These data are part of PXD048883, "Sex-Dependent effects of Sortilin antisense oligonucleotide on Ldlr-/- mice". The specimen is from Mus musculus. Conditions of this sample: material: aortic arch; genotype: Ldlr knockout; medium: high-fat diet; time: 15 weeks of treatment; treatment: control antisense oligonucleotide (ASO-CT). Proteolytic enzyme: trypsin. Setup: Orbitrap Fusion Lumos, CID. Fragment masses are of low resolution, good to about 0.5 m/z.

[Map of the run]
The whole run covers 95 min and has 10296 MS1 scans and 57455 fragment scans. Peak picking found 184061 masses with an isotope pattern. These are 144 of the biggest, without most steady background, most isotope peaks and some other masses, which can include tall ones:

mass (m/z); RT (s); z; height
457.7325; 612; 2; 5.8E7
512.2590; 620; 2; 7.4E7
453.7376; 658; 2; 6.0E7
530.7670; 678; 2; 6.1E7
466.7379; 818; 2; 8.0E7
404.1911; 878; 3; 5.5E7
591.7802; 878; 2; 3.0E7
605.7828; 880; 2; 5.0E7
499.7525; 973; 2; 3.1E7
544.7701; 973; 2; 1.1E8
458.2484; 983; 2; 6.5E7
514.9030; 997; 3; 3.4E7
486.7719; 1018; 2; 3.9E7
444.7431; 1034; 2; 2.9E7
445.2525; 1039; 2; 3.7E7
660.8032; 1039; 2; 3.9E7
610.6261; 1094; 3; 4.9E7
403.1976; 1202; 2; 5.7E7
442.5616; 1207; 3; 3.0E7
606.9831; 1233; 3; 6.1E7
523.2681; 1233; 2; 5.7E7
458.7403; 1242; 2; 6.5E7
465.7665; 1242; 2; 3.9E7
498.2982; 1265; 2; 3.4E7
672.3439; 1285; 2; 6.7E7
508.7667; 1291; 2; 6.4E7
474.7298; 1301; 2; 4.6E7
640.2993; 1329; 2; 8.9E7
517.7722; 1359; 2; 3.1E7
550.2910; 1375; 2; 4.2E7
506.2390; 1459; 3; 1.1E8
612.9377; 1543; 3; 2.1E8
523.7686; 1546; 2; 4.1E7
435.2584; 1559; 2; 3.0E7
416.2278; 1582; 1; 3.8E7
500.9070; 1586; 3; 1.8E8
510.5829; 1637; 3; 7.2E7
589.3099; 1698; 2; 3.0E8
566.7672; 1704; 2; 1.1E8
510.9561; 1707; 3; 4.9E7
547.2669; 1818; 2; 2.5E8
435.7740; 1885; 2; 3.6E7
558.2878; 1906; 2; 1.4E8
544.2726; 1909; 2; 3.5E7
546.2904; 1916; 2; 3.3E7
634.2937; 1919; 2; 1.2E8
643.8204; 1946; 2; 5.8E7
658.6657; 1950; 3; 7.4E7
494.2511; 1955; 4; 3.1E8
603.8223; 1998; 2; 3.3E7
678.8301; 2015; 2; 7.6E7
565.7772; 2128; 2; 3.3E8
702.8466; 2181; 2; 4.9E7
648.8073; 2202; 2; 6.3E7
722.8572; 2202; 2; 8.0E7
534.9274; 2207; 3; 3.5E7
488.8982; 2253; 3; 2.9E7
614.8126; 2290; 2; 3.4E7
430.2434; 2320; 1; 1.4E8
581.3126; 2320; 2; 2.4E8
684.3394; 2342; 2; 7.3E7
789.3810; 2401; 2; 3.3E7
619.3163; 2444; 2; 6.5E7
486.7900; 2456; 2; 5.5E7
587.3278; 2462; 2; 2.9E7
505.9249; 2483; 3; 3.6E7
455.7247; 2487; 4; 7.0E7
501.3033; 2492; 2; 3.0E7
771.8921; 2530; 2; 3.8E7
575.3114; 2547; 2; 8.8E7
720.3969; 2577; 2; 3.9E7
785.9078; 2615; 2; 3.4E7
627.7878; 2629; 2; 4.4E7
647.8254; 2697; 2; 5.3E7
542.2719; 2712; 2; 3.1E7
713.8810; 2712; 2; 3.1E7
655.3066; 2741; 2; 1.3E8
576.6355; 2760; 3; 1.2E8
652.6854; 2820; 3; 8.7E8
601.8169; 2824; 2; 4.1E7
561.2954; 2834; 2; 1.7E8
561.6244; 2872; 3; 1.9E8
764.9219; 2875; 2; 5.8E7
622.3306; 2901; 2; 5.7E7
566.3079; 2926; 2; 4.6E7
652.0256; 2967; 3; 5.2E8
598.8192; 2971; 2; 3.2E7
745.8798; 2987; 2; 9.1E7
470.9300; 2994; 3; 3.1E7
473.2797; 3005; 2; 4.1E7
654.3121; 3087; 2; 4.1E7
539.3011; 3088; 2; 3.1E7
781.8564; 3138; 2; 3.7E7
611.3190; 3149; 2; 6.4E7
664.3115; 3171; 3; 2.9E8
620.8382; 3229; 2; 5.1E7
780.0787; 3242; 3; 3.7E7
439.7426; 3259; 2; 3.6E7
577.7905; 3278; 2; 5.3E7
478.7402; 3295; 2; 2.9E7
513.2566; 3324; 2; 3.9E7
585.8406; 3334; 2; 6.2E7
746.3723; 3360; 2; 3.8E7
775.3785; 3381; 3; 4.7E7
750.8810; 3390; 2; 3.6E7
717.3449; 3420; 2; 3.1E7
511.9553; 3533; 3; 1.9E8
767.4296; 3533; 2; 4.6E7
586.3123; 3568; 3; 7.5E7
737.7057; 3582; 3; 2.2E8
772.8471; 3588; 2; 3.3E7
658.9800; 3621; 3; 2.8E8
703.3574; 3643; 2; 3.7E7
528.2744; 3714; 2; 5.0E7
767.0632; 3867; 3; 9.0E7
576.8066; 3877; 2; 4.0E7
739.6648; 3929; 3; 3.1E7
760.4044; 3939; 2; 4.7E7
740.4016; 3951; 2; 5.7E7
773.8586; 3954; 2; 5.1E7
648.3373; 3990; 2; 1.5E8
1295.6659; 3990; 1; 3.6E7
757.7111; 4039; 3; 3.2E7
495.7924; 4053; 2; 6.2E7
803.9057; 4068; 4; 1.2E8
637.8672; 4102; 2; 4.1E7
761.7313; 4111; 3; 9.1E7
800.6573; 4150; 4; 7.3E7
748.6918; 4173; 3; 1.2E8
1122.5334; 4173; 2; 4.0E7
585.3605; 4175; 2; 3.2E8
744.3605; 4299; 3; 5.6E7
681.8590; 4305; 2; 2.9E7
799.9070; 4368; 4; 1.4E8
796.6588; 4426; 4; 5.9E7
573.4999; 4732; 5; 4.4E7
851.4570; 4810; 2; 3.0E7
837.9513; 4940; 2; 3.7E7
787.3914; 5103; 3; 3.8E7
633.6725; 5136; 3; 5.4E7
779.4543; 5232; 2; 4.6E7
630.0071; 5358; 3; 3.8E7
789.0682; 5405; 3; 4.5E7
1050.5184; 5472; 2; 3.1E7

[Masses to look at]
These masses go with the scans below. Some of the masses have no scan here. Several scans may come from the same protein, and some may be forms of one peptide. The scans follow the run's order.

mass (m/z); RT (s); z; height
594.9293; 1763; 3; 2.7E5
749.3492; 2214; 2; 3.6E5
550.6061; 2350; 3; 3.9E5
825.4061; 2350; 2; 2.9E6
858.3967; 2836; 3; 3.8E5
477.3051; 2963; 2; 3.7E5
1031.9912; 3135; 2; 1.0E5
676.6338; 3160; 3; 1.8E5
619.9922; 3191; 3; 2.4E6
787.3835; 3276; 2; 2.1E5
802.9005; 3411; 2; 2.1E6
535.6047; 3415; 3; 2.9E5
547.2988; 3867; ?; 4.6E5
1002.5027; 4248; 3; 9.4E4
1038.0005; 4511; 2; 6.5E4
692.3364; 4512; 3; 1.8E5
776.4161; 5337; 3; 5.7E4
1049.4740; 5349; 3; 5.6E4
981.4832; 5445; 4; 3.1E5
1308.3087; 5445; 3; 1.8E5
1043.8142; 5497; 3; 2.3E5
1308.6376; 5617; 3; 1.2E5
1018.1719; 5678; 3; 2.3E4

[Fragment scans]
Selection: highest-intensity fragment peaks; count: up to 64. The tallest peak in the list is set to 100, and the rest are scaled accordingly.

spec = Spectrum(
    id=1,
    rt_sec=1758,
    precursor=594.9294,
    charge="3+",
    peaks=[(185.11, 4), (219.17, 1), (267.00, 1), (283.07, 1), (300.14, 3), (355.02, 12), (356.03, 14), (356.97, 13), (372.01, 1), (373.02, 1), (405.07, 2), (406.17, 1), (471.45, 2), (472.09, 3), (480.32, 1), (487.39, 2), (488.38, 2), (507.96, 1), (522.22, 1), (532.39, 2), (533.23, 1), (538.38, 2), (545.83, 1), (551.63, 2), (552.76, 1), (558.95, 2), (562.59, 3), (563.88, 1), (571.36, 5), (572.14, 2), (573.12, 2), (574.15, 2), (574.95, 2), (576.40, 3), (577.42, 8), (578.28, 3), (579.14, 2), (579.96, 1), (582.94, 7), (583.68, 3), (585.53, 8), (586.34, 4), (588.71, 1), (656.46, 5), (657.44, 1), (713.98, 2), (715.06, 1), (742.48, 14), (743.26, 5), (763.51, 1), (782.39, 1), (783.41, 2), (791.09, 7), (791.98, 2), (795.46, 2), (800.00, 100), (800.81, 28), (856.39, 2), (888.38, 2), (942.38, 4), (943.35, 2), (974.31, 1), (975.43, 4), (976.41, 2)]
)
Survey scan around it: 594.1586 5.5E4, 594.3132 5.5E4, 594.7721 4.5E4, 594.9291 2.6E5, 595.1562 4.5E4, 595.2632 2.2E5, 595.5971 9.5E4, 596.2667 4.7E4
Proposed sequence: ALDGDFTEEN[Deamidated]RAQC[Carbamidomethyl]R (prob. 50%) or ALDGDFTEENRAQ[Deamidated]C[Carbamidomethyl]R (prob. 45%)
The fragments leave the site open.
Protein: Talin-1 (Tln1, P26039)
Annotated peaks (first sequence):
185.11,b2
300.14,b3
355.02,y8^3+
472.09,b5
571.36,y14^3+
582.94,y9^2+
656.46,y10^2+
713.98,y11^2+
742.48,y12^2+
800.00,y13^2+
856.39,y14^2+

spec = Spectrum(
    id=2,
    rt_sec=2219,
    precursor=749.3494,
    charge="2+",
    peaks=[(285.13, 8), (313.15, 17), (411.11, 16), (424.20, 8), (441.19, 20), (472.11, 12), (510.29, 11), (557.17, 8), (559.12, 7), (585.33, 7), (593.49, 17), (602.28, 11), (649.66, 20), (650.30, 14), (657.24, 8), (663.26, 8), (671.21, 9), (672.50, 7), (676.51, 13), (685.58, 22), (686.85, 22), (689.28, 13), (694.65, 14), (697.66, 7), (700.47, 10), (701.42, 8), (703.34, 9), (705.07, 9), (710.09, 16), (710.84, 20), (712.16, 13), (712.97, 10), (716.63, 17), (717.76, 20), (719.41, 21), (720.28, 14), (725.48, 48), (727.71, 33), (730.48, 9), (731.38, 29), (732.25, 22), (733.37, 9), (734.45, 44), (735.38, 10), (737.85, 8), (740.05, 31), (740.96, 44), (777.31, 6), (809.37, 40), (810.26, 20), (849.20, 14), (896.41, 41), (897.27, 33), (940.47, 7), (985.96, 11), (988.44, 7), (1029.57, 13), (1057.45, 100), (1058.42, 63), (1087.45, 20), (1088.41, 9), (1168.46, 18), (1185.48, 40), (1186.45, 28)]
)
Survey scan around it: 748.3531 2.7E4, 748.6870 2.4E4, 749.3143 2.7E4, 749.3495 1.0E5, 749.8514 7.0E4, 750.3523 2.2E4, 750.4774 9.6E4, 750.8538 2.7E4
Proposed sequence: AGALQ[Deamidated]C[Carbamidomethyl]SPSDVYTK (prob. 75%)
Protein: Talin-1 (Tln1, P26039), if the peptide is right
Annotated peaks:
285.13,a4
313.15,b4
411.11,y3
424.20,b5-H2O
510.29,y4
585.33,b6-NH3
593.49,y10^2+
602.28,b6
671.21,b7-H2O
685.58,y12^2+
689.28,b7
740.05,p-H2O^2+
809.37,y7
810.26,y7 isotope
896.41,y8
988.44,b10
1087.45,b11
1088.41,b11 isotope
1168.46,y10-NH3
1185.48,y10
1186.45,y10 isotope

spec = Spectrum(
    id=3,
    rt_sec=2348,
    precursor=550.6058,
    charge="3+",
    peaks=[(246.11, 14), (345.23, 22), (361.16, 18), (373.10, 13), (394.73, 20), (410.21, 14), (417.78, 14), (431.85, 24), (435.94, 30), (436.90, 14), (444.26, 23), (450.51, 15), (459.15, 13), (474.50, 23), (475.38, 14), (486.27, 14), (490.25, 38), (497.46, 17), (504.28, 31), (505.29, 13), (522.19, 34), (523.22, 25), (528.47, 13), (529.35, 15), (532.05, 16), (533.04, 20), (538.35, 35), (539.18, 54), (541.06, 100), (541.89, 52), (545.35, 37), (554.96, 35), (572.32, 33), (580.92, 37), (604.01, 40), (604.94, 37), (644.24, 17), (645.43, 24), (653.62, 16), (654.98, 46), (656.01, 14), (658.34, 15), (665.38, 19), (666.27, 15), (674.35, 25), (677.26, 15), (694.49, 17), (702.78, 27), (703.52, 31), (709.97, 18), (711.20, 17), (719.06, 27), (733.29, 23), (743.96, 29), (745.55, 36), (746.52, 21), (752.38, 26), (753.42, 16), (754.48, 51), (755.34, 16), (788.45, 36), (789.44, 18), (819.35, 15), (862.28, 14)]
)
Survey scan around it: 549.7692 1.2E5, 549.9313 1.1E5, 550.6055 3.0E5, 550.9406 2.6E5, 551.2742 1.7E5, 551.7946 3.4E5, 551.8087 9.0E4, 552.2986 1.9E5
Proposed sequence: AAAFEDQENETVVVK (prob. 99%)
Protein: Talin-1 (Tln1, P26039)
Annotated peaks:
246.11,y2
345.23,y3
361.16,b4
394.73,y7^2+
431.85,b8^2+
444.26,y4
459.15,y8^2+
490.25,b5
545.35,y5
580.92,y10^2+
604.01,b11^2+
645.43,y11^2+
674.35,y6
702.78,b13^2+
719.06,y12^2+
733.29,b7
752.38,b14^2+
754.48,y13^2+
788.45,y7
789.44,y7 isotope
862.28,b8

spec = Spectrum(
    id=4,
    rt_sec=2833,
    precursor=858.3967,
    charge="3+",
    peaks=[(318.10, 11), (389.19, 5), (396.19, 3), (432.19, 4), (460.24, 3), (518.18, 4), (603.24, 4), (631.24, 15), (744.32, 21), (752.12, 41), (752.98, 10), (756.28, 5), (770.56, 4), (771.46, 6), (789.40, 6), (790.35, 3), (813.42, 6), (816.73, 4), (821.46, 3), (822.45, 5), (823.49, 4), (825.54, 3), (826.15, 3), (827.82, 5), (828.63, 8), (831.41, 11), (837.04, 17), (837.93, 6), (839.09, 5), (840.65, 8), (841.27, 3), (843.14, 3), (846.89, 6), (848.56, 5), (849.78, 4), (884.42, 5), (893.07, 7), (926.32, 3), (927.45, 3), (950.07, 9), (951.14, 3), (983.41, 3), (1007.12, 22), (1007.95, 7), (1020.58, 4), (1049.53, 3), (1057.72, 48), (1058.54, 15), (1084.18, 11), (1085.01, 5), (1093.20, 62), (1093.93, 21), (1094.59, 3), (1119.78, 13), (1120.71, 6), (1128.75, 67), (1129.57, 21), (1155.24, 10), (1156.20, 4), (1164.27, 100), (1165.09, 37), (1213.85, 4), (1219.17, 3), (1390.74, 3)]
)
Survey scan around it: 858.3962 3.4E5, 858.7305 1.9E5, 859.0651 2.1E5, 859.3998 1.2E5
Proposed sequence: M[Oxidation]VAAATNNLC[Carbamidomethyl]EAAN[Deamidated]AAVQGHASQEK (prob. 55%) or M[Oxidation]VAAATNN[Deamidated]LC[Carbamidomethyl]EAANAAVQGHASQEK (prob. 15%) or M[Oxidation]VAAATNNLC[Carbamidomethyl]EAANAAVQGHASQ[Deamidated]EK (prob. 10%)
The fragments leave the site open.
Protein: Talin-1 (Tln1, P26039), if the peptide is right
Annotated peaks (first sequence):
318.10,b3
389.19,b4
460.24,b5
789.40,b8
790.35,b8 isotope
893.07,y17^2+
950.07,y18^2+
983.41,y9
1007.12,y19^2+
1057.72,y20^2+
1084.18,y21-H2O^2+
1093.20,y21^2+
1119.78,y22-H2O^2+
1128.75,y22^2+
1155.24,y23-H2O^2+
1164.27,y23^2+

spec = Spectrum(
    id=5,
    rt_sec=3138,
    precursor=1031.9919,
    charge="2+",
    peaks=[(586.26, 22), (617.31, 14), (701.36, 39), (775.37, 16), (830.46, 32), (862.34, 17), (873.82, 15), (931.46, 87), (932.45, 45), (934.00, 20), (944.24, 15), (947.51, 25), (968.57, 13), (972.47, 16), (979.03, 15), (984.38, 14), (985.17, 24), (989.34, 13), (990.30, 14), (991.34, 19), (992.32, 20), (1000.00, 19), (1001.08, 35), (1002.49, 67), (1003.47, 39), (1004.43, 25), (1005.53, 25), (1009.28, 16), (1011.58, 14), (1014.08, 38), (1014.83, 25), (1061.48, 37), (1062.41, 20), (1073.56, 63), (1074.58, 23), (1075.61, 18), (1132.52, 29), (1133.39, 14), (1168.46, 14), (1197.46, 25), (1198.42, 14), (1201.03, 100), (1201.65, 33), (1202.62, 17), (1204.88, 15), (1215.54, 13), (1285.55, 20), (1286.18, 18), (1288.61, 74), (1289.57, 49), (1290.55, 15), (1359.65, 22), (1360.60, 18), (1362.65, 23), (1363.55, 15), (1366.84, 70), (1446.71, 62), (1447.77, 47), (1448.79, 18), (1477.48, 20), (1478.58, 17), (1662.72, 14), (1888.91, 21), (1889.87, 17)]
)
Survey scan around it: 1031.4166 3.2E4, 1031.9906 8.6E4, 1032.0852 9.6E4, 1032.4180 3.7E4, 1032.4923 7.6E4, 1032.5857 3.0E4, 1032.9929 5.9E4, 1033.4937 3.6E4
Proposed sequence: not identified

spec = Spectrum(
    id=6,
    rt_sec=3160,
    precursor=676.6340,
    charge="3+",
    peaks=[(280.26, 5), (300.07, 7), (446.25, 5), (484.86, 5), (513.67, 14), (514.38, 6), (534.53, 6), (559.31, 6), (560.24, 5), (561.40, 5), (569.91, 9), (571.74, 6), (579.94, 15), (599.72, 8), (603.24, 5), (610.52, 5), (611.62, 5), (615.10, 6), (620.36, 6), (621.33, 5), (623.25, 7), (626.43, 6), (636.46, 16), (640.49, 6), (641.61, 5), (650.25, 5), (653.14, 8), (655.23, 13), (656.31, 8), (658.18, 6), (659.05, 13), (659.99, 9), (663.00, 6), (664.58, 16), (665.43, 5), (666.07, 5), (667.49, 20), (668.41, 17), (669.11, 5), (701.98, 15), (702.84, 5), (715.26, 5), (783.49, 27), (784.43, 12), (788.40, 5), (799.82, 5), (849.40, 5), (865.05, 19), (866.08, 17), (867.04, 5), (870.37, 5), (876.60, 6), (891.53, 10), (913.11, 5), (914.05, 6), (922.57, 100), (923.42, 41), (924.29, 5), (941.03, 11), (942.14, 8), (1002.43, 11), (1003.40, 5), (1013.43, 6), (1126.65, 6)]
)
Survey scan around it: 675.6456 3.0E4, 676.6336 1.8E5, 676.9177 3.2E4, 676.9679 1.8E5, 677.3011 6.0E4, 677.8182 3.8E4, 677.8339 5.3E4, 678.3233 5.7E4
Proposed sequence: ALDYYMLRN[Deamidated]GDTM[Oxidation]EYR (prob. 95%)
Protein: Talin-1 (Tln1, P26039)
Annotated peaks:
300.07,b3
513.67,b8^2+
579.94,y9^2+
626.43,b5
636.46,y10^2+
701.98,y11^2+
715.26,y5
783.49,y12^2+
865.05,y13^2+
922.57,y14^2+
1002.43,y8
1003.40,y8 isotope

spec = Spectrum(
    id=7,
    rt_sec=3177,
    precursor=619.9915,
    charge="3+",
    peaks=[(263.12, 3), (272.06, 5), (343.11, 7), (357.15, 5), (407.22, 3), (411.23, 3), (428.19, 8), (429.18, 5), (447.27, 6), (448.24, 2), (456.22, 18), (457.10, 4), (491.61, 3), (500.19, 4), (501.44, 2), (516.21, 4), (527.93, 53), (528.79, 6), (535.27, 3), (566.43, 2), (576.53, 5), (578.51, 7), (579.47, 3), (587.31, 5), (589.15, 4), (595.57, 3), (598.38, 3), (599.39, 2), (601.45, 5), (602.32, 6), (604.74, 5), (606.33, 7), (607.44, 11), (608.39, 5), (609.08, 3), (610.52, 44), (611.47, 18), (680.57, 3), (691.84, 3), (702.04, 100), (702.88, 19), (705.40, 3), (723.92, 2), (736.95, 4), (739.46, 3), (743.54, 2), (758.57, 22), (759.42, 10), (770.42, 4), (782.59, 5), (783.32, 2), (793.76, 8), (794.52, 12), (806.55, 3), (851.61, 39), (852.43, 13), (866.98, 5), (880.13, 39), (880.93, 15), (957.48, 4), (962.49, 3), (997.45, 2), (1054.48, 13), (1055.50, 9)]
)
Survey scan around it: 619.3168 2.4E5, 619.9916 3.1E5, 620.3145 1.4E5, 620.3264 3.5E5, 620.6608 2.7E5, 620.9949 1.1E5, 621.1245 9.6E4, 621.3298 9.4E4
Proposed sequence: NEVISLVEANGVGGATSLQ (prob. 50%)
Protein: Cyclin-dependent kinase 4 inhibitor C (Cdkn2c, Q9D153), if the peptide is right
Annotated peaks:
343.11,b3
428.19,a4
456.22,b4
457.10,b4 isotope

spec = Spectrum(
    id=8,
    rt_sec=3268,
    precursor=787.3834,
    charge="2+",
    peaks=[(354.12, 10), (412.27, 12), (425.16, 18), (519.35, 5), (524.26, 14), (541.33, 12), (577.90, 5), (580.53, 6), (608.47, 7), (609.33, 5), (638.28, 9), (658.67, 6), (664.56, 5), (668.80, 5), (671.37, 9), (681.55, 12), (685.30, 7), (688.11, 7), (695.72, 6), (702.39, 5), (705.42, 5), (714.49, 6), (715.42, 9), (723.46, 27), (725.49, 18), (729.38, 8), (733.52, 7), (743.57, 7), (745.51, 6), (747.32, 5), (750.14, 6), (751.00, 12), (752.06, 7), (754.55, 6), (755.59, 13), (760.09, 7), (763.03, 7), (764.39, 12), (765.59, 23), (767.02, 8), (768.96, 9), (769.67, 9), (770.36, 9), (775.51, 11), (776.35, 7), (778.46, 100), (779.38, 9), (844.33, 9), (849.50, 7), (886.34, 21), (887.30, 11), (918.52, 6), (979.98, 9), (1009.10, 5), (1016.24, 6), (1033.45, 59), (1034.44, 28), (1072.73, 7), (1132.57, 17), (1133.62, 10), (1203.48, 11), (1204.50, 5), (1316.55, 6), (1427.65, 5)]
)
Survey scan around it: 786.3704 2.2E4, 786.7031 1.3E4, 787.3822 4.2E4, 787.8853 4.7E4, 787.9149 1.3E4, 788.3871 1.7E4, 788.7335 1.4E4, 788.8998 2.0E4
Proposed sequence: unknown

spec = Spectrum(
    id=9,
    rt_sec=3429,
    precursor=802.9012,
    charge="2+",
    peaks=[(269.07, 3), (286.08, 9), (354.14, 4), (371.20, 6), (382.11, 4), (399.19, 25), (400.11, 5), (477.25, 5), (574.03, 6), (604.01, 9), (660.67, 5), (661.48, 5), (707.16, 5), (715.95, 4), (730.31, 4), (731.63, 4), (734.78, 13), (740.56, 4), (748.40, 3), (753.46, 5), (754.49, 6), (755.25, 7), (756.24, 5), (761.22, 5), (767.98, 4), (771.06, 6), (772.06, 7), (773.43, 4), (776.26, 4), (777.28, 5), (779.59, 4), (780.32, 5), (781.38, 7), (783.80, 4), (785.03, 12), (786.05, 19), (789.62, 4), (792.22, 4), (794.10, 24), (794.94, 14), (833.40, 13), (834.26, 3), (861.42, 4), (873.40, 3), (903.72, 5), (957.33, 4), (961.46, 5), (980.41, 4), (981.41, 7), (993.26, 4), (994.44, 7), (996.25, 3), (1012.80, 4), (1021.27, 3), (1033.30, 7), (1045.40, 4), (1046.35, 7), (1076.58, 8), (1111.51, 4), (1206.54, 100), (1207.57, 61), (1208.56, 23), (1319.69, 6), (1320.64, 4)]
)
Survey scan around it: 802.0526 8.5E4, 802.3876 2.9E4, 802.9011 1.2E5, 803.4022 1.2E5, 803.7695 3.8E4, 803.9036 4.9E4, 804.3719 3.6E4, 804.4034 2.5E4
Proposed sequence: NGNLPEFGDAIATASK (prob. 90%)
Protein: Talin-1 (Tln1, P26039)
Annotated peaks:
269.07,b3-NH3
286.08,b3
371.20,a4
382.11,b4-NH3
399.19,b4
400.11,b4 isotope
477.25,y5
604.01,y12^2+
755.25,b7-NH3
794.10,p-H2O^2+
833.40,y9
834.26,y9 isotope
980.41,y10
1111.51,b11-NH3
1206.54,y12
1207.57,y12 isotope
1319.69,y13
1320.64,y13 isotope

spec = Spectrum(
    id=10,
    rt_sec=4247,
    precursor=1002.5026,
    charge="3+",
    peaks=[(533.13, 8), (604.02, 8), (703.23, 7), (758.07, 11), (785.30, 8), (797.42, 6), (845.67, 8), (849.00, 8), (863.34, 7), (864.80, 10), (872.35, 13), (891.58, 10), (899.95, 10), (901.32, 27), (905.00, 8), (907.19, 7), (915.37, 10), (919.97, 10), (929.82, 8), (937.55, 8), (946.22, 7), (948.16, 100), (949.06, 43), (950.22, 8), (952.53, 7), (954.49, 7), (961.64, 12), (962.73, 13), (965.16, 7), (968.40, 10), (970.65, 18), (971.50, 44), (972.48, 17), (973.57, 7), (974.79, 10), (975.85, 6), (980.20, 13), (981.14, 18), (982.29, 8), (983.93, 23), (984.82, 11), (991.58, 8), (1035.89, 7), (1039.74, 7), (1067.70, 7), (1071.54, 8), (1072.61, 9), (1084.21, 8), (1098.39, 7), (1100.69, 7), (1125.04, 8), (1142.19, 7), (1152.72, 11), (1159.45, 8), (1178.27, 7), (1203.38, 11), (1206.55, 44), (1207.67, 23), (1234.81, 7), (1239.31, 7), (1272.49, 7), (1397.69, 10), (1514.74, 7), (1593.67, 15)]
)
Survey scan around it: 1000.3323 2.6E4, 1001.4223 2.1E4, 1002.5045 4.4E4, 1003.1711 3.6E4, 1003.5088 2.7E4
Proposed sequence: VLGEAMTGISQNAKN[Deamidated]GNLPEFGDAIATASK (prob. 35%) or VLGEAMTGISQNAKNGN[Deamidated]LPEFGDAIATASK (prob. 20%)
The fragments leave the site open.
Protein: Talin-1 (Tln1, P26039), if the peptide is right
Annotated peaks (first sequence):
604.02,y12^2+
872.35,b9
891.58,b18-H2O^2+
980.20,y10
1067.70,y21^2+
1152.72,y23^2+
1203.38,y24^2+
1206.55,y12
1207.67,y12 isotope
1272.49,b13

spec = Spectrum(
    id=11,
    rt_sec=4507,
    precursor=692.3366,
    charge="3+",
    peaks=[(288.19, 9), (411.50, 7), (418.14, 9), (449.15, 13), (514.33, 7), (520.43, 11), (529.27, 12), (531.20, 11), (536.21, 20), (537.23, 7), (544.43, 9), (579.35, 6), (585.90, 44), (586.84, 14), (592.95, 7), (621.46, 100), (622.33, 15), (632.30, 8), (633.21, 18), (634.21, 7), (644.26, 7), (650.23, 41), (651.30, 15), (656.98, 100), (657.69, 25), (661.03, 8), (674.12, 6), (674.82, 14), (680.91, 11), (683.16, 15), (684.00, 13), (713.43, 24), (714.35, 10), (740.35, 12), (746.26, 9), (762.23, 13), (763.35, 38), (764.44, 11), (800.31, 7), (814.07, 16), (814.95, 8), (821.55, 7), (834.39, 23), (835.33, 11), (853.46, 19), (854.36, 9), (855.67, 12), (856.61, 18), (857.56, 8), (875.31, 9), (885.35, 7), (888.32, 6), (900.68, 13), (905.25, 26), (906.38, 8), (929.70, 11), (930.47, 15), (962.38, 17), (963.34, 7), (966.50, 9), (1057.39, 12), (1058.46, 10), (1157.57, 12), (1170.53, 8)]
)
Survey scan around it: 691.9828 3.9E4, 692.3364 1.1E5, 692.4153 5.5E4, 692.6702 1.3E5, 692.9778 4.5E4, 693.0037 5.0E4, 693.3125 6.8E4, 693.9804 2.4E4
Proposed sequence: APGQLEC[Carbamidomethyl]ETAIAALN[Deamidated]SC[Carbamidomethyl]LR (prob. 75%) or APGQLEC[Carbamidomethyl]ETAIAALNSC[Carbamidomethyl]LR[Deamidated] (prob. 15%)
The fragments leave the site open.
Protein: Talin-1 (Tln1, P26039)
Annotated peaks (first sequence):
288.19,y2
449.15,b5-H2O
520.43,b10-H2O^2+
529.27,b10^2+
579.35,b6-NH3
585.90,b11^2+
621.46,b12^2+
632.30,y5-H2O
633.21,y5-NH3
634.21,y5-NH3 isotope
650.23,y5
651.30,y5 isotope
656.98,b13^2+
713.43,b14^2+
740.35,y13^2+
746.26,y6-NH3
763.35,y6
764.44,y6 isotope
834.39,y7
835.33,y7 isotope
885.35,b8
888.32,y8-NH3
905.25,y8
906.38,y8 isotope
1057.39,b10
1058.46,b10 isotope
1170.53,b11

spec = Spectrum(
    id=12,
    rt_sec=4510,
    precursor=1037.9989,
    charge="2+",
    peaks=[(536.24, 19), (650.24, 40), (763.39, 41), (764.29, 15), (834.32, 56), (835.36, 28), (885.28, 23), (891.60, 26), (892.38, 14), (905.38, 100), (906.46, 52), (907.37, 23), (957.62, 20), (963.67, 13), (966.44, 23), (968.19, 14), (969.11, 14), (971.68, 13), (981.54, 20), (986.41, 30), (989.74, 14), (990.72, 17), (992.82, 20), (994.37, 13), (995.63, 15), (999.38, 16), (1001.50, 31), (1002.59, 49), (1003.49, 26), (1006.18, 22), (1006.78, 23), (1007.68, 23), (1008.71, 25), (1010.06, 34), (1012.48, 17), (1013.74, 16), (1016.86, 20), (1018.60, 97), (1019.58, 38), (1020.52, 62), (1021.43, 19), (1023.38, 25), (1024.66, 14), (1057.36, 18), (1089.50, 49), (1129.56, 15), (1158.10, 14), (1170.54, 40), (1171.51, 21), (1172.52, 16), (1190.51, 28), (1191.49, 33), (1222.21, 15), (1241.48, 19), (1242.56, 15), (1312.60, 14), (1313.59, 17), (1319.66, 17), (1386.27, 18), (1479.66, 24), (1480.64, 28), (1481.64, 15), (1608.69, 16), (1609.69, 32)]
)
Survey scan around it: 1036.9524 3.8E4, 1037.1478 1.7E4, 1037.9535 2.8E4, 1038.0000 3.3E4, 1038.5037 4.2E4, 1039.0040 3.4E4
Proposed sequence: APGQLEC[Carbamidomethyl]ETAIAALN[Deamidated]SC[Carbamidomethyl]LR (prob. 90%)
Protein: Talin-1 (Tln1, P26039)
Annotated peaks:
650.24,y5
763.39,y6
764.29,y6 isotope
834.32,y7
835.36,y7 isotope
885.28,b8
905.38,y8
906.46,y8 isotope
986.41,b9
1001.50,y9-NH3
1002.59,y18^2+
1018.60,y9
1019.58,y9 isotope
1057.36,b10
1089.50,y10
1170.54,b11
1171.51,b11 isotope
1190.51,y11
1241.48,b12
1242.56,b12 isotope
1312.60,b13
1319.66,y12
1479.66,y13
1608.69,y14
1609.69,b16-H2O

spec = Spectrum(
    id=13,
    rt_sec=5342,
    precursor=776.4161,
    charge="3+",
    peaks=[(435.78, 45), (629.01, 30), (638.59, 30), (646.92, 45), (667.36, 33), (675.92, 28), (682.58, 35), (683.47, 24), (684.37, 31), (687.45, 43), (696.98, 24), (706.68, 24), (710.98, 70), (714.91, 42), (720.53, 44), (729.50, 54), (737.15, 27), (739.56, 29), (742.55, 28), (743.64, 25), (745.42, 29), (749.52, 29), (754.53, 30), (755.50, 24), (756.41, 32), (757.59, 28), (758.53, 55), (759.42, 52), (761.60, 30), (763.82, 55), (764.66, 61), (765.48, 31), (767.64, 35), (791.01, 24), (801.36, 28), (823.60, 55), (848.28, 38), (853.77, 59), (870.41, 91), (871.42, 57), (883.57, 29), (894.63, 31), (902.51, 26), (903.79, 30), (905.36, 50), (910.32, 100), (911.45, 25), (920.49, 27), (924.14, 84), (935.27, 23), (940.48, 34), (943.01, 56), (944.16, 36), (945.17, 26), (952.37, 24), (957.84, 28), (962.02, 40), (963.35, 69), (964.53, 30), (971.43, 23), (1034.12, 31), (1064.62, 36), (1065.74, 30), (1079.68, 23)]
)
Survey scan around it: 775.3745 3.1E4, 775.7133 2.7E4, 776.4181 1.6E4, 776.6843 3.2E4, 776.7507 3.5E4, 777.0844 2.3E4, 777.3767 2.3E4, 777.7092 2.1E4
Proposed sequence: VDLLVFNPPYVVTPPEEVGSR (prob. 90%)
Protein: Methyltransferase HEMK2 (Hemk2, Q6SKR2)
Annotated peaks:
687.45,b6
729.50,b13^2+
763.82,y14^2+
801.36,b7
870.41,y8
871.42,y8 isotope
894.63,y16^2+
971.43,y9

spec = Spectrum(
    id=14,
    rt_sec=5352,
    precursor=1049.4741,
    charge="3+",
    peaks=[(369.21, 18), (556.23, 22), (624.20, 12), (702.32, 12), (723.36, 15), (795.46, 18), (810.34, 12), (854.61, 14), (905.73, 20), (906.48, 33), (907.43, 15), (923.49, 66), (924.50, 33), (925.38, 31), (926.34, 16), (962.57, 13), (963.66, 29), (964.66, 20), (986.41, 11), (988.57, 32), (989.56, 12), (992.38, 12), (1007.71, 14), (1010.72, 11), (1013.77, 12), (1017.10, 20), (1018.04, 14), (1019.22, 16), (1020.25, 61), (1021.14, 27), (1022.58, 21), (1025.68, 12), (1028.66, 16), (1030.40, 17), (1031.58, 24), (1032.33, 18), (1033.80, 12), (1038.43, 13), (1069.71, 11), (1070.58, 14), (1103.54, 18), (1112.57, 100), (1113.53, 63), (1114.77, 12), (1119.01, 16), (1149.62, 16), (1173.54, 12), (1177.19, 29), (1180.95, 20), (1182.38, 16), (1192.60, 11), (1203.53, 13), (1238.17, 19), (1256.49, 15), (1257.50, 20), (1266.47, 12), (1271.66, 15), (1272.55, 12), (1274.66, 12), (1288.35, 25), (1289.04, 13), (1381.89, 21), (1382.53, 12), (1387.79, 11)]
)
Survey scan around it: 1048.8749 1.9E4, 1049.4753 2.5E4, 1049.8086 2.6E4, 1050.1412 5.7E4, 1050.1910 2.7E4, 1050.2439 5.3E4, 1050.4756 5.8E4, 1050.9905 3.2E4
Proposed sequence: ELLENPVQPIN[Deamidated]DMSYFGC[Carbamidomethyl]LDSVM[Oxidation]ENSK (prob. 40%)
Protein: Talin-1 (Tln1, P26039), if the peptide is right
Annotated peaks:
624.20,y5
723.36,y6
795.46,b7
810.34,y7
906.48,b8-NH3
907.43,b8-NH3 isotope
923.49,b8
924.50,b8 isotope
1007.71,y17^2+
1038.43,y9
1112.57,y19^2+
1274.66,y22^2+

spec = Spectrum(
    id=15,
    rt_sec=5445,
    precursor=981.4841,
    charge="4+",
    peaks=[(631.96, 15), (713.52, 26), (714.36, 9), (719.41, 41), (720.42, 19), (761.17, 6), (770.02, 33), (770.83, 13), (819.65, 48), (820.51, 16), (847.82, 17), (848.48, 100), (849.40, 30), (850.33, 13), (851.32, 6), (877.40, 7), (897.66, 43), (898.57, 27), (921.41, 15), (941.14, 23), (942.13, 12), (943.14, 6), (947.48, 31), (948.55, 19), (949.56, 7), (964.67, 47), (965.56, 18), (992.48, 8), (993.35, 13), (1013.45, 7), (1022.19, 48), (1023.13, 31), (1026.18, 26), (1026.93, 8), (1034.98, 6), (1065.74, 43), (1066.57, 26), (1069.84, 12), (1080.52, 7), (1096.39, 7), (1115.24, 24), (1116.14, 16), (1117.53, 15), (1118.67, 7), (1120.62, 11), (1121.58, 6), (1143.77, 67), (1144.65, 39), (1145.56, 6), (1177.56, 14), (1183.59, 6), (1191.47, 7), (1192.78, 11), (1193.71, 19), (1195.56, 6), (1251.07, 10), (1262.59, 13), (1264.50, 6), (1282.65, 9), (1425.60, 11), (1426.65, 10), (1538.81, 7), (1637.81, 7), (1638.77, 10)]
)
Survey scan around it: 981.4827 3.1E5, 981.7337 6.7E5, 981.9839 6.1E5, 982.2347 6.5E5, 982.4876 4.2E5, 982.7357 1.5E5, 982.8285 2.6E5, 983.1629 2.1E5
Proposed sequence: ALC[Carbamidomethyl]GFTEAAAQAAYLVGVSDPNSQAGQQGLVEPTQFAR (prob. 90%)
Protein: Talin-1 (Tln1, P26039)
Annotated peaks:
631.96,b13^2+
713.52,b14^2+
719.41,y6
720.42,y6 isotope
770.02,b15^2+
819.65,b16^2+
848.48,y7
849.40,y7 isotope
897.66,b18^2+
921.41,b9
941.14,b19^2+
947.48,y8
948.55,y8 isotope
964.67,y18^2+
992.48,b10
1022.19,y19^2+
1065.74,y20^2+
1115.24,y21^2+
1117.53,y10
1118.67,y10 isotope
1120.62,b11
1121.58,b11 isotope
1143.77,y22^2+
1191.47,b12
1262.59,b13
1425.60,b14
1426.65,b14 isotope
1538.81,b15
1637.81,b16

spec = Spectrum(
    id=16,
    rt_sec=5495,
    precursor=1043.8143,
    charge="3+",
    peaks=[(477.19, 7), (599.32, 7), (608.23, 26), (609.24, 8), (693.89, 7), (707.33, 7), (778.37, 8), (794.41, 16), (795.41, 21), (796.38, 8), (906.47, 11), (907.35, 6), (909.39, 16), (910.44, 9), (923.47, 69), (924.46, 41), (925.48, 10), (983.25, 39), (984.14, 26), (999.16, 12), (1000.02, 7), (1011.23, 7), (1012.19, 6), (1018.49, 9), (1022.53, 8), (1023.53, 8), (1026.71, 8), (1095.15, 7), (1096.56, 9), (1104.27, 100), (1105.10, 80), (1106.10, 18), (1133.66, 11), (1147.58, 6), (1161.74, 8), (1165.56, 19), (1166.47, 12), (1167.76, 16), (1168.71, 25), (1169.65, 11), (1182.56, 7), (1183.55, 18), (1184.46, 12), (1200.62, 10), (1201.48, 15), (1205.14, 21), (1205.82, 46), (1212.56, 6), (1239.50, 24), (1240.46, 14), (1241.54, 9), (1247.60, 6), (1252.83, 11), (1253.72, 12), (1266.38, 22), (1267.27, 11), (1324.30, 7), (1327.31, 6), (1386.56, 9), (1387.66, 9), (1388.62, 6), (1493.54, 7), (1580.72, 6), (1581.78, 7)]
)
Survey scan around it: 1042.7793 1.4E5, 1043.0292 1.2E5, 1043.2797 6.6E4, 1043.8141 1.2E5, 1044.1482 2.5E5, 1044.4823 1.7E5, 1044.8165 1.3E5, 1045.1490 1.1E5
Proposed sequence: ELLENPVQPINDMSYFGC[Carbamidomethyl]LDSVMENSK (prob. 99%)
Protein: Talin-1 (Tln1, P26039)
Annotated peaks:
477.19,y4
599.32,b5
608.23,y5
609.24,y5 isotope
693.89,y12^2+
707.33,y6
778.37,b7-NH3
794.41,y7
795.41,b7
796.38,b7 isotope
906.47,b8-NH3
907.35,b8-NH3 isotope
909.39,y8
910.44,y8 isotope
923.47,b8
924.46,b8 isotope
999.16,y17^2+
1022.53,y9
1095.15,y19-H2O^2+
1104.27,y19^2+
1133.66,b10
1165.56,y10-NH3
1166.47,y10-NH3 isotope
1168.71,b20^2+
1182.56,y10
1239.50,y11
1240.46,y11 isotope
1247.60,b11
1266.38,y22^2+
1327.31,b23^2+
1386.56,y12
1580.72,b14
1581.78,b14 isotope

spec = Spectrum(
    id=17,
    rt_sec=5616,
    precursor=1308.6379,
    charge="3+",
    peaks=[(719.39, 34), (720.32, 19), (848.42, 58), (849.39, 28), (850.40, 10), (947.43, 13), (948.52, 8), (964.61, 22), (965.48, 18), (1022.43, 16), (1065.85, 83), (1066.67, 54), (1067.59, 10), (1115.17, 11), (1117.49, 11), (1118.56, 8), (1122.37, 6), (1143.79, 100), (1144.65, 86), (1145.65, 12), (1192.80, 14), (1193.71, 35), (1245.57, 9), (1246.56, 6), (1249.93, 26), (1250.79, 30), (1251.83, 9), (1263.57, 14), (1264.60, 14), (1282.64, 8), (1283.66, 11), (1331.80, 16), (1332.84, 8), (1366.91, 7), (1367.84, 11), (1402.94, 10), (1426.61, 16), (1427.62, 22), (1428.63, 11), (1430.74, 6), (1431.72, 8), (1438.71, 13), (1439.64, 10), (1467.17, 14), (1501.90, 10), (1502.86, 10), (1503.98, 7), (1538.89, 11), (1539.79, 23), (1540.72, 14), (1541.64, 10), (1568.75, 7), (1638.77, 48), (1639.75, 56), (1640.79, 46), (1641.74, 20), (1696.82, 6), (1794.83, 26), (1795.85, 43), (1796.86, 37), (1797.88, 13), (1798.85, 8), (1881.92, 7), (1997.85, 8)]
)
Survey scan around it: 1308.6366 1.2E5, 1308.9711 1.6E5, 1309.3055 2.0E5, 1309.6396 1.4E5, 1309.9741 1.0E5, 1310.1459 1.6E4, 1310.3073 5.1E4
Relative to scan 15, this peptide measures about 0.98 Da heavier. Recurring here: scan 15's y7, y8, y10, y18^2+, y19^2+, y20^2+, y21^2+ and y22^2+.
Proposed sequence: ALC[Carbamidomethyl]GFTEAAAQ[Deamidated]AAYLVGVSDPNSQAGQQGLVEPTQFAR (prob. 80%)
Protein: Talin-1 (Tln1, P26039), if the peptide is right
Annotated peaks:
719.39,y6
720.32,y6 isotope
848.42,y7
849.39,y7 isotope
947.43,y8
948.52,y8 isotope
964.61,y18^2+
1022.43,y19^2+
1065.85,y20^2+
1115.17,y21^2+
1117.49,y10
1118.56,y10 isotope
1143.79,y22^2+
1245.57,y11 or b13-H2O
1249.93,y24^2+
1263.57,b13
1366.91,y26^2+
1426.61,b14
1430.74,y13
1467.17,y28^2+
1501.90,y14
1538.89,b31^2+
1539.79,b15
1540.72,b15 isotope
1638.77,b16
1639.75,b16 isotope
1794.83,b18
1881.92,b19

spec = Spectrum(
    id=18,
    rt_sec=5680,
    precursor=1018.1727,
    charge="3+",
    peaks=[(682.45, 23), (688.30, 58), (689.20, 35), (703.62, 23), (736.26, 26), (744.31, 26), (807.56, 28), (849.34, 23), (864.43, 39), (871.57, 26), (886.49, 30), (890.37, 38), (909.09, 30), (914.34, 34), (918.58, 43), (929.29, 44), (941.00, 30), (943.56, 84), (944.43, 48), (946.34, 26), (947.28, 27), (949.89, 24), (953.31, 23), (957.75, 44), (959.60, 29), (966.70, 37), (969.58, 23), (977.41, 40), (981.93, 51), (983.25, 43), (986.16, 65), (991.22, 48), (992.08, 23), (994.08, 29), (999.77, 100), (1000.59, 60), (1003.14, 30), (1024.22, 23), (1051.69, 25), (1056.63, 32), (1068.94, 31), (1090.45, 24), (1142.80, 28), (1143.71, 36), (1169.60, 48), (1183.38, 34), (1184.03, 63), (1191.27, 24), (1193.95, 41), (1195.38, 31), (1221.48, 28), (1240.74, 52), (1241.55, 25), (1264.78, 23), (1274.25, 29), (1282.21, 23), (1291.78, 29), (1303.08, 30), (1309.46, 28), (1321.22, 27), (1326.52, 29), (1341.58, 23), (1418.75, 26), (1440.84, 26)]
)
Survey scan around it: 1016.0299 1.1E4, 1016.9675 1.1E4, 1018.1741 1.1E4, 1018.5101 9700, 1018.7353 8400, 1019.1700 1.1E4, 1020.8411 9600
Proposed sequence: GTEWVDPEDPTVIAEN[Deamidated]ELLGAAAAIEAAAK (prob. 80%)
Protein: Talin-1 (Tln1, P26039), if the peptide is right
Annotated peaks:
688.30,b6
744.31,y8
807.56,y17^2+
864.43,y18^2+
886.49,y10
914.34,b8
943.56,y11
944.43,y11 isotope
1056.63,y12
1169.60,y13
1183.38,y24^2+
1240.74,y25^2+
1326.52,b12

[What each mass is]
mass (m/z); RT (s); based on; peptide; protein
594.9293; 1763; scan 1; ALDGDFTEEN[Deamidated]RAQC[Carbamidomethyl]R (site uncertain); Tln1
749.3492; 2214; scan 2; AGALQ[Deamidated]C[Carbamidomethyl]SPSDVYTK (uncertain); Tln1, if the peptide is right
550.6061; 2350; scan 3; AAAFEDQENETVVVK; Tln1
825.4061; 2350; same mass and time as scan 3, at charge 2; AAAFEDQENETVVVK; Tln1
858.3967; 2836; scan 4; M[Oxidation]VAAATNNLC[Carbamidomethyl]EAAN[Deamidated]AAVQGHASQEK (uncertain); Tln1, if the peptide is right
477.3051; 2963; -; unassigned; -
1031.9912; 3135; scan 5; unassigned; -
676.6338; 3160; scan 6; ALDYYMLRN[Deamidated]GDTM[Oxidation]EYR; Tln1
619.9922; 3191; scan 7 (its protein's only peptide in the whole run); NEVISLVEANGVGGATSLQ (only a guess); Cdkn2c, if the peptide is right (rests on one peptide)
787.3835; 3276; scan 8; unassigned; -
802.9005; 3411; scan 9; NGNLPEFGDAIATASK; Tln1
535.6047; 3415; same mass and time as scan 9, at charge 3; NGNLPEFGDAIATASK; Tln1
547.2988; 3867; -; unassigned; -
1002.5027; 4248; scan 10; VLGEAMTGISQNAKN[Deamidated]GNLPEFGDAIATASK (only a guess); Tln1, if the peptide is right
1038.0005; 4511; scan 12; APGQLEC[Carbamidomethyl]ETAIAALN[Deamidated]SC[Carbamidomethyl]LR; Tln1
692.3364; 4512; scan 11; APGQLEC[Carbamidomethyl]ETAIAALN[Deamidated]SC[Carbamidomethyl]LR (site uncertain); Tln1
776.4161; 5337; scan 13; VDLLVFNPPYVVTPPEEVGSR; Hemk2
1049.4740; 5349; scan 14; ELLENPVQPIN[Deamidated]DMSYFGC[Carbamidomethyl]LDSVM[Oxidation]ENSK (only a guess); Tln1, if the peptide is right
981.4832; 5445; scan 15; ALC[Carbamidomethyl]GFTEAAAQAAYLVGVSDPNSQAGQQGLVEPTQFAR; Tln1
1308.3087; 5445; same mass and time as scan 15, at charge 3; ALC[Carbamidomethyl]GFTEAAAQAAYLVGVSDPNSQAGQQGLVEPTQFAR; Tln1
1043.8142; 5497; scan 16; ELLENPVQPINDMSYFGC[Carbamidomethyl]LDSVMENSK; Tln1
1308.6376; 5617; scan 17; ALC[Carbamidomethyl]GFTEAAAQ[Deamidated]AAYLVGVSDPNSQAGQQGLVEPTQFAR (uncertain); Tln1, if the peptide is right
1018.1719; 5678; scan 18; GTEWVDPEDPTVIAEN[Deamidated]ELLGAAAAIEAAAK (uncertain); Tln1, if the peptide is right

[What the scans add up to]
- Scans 1, 3, 6, 9, 11, 12, 15 and 16: 7 peptides of Talin-1 (Tln1, P26039). These scans cover residues 67-82, 1375-1401, 1416-1469, 1545-1559, 1655-1673 and 2477-2491 of its 2541 residues. Scans 2, 4, 10, 14, 17 and 18 may belong here too.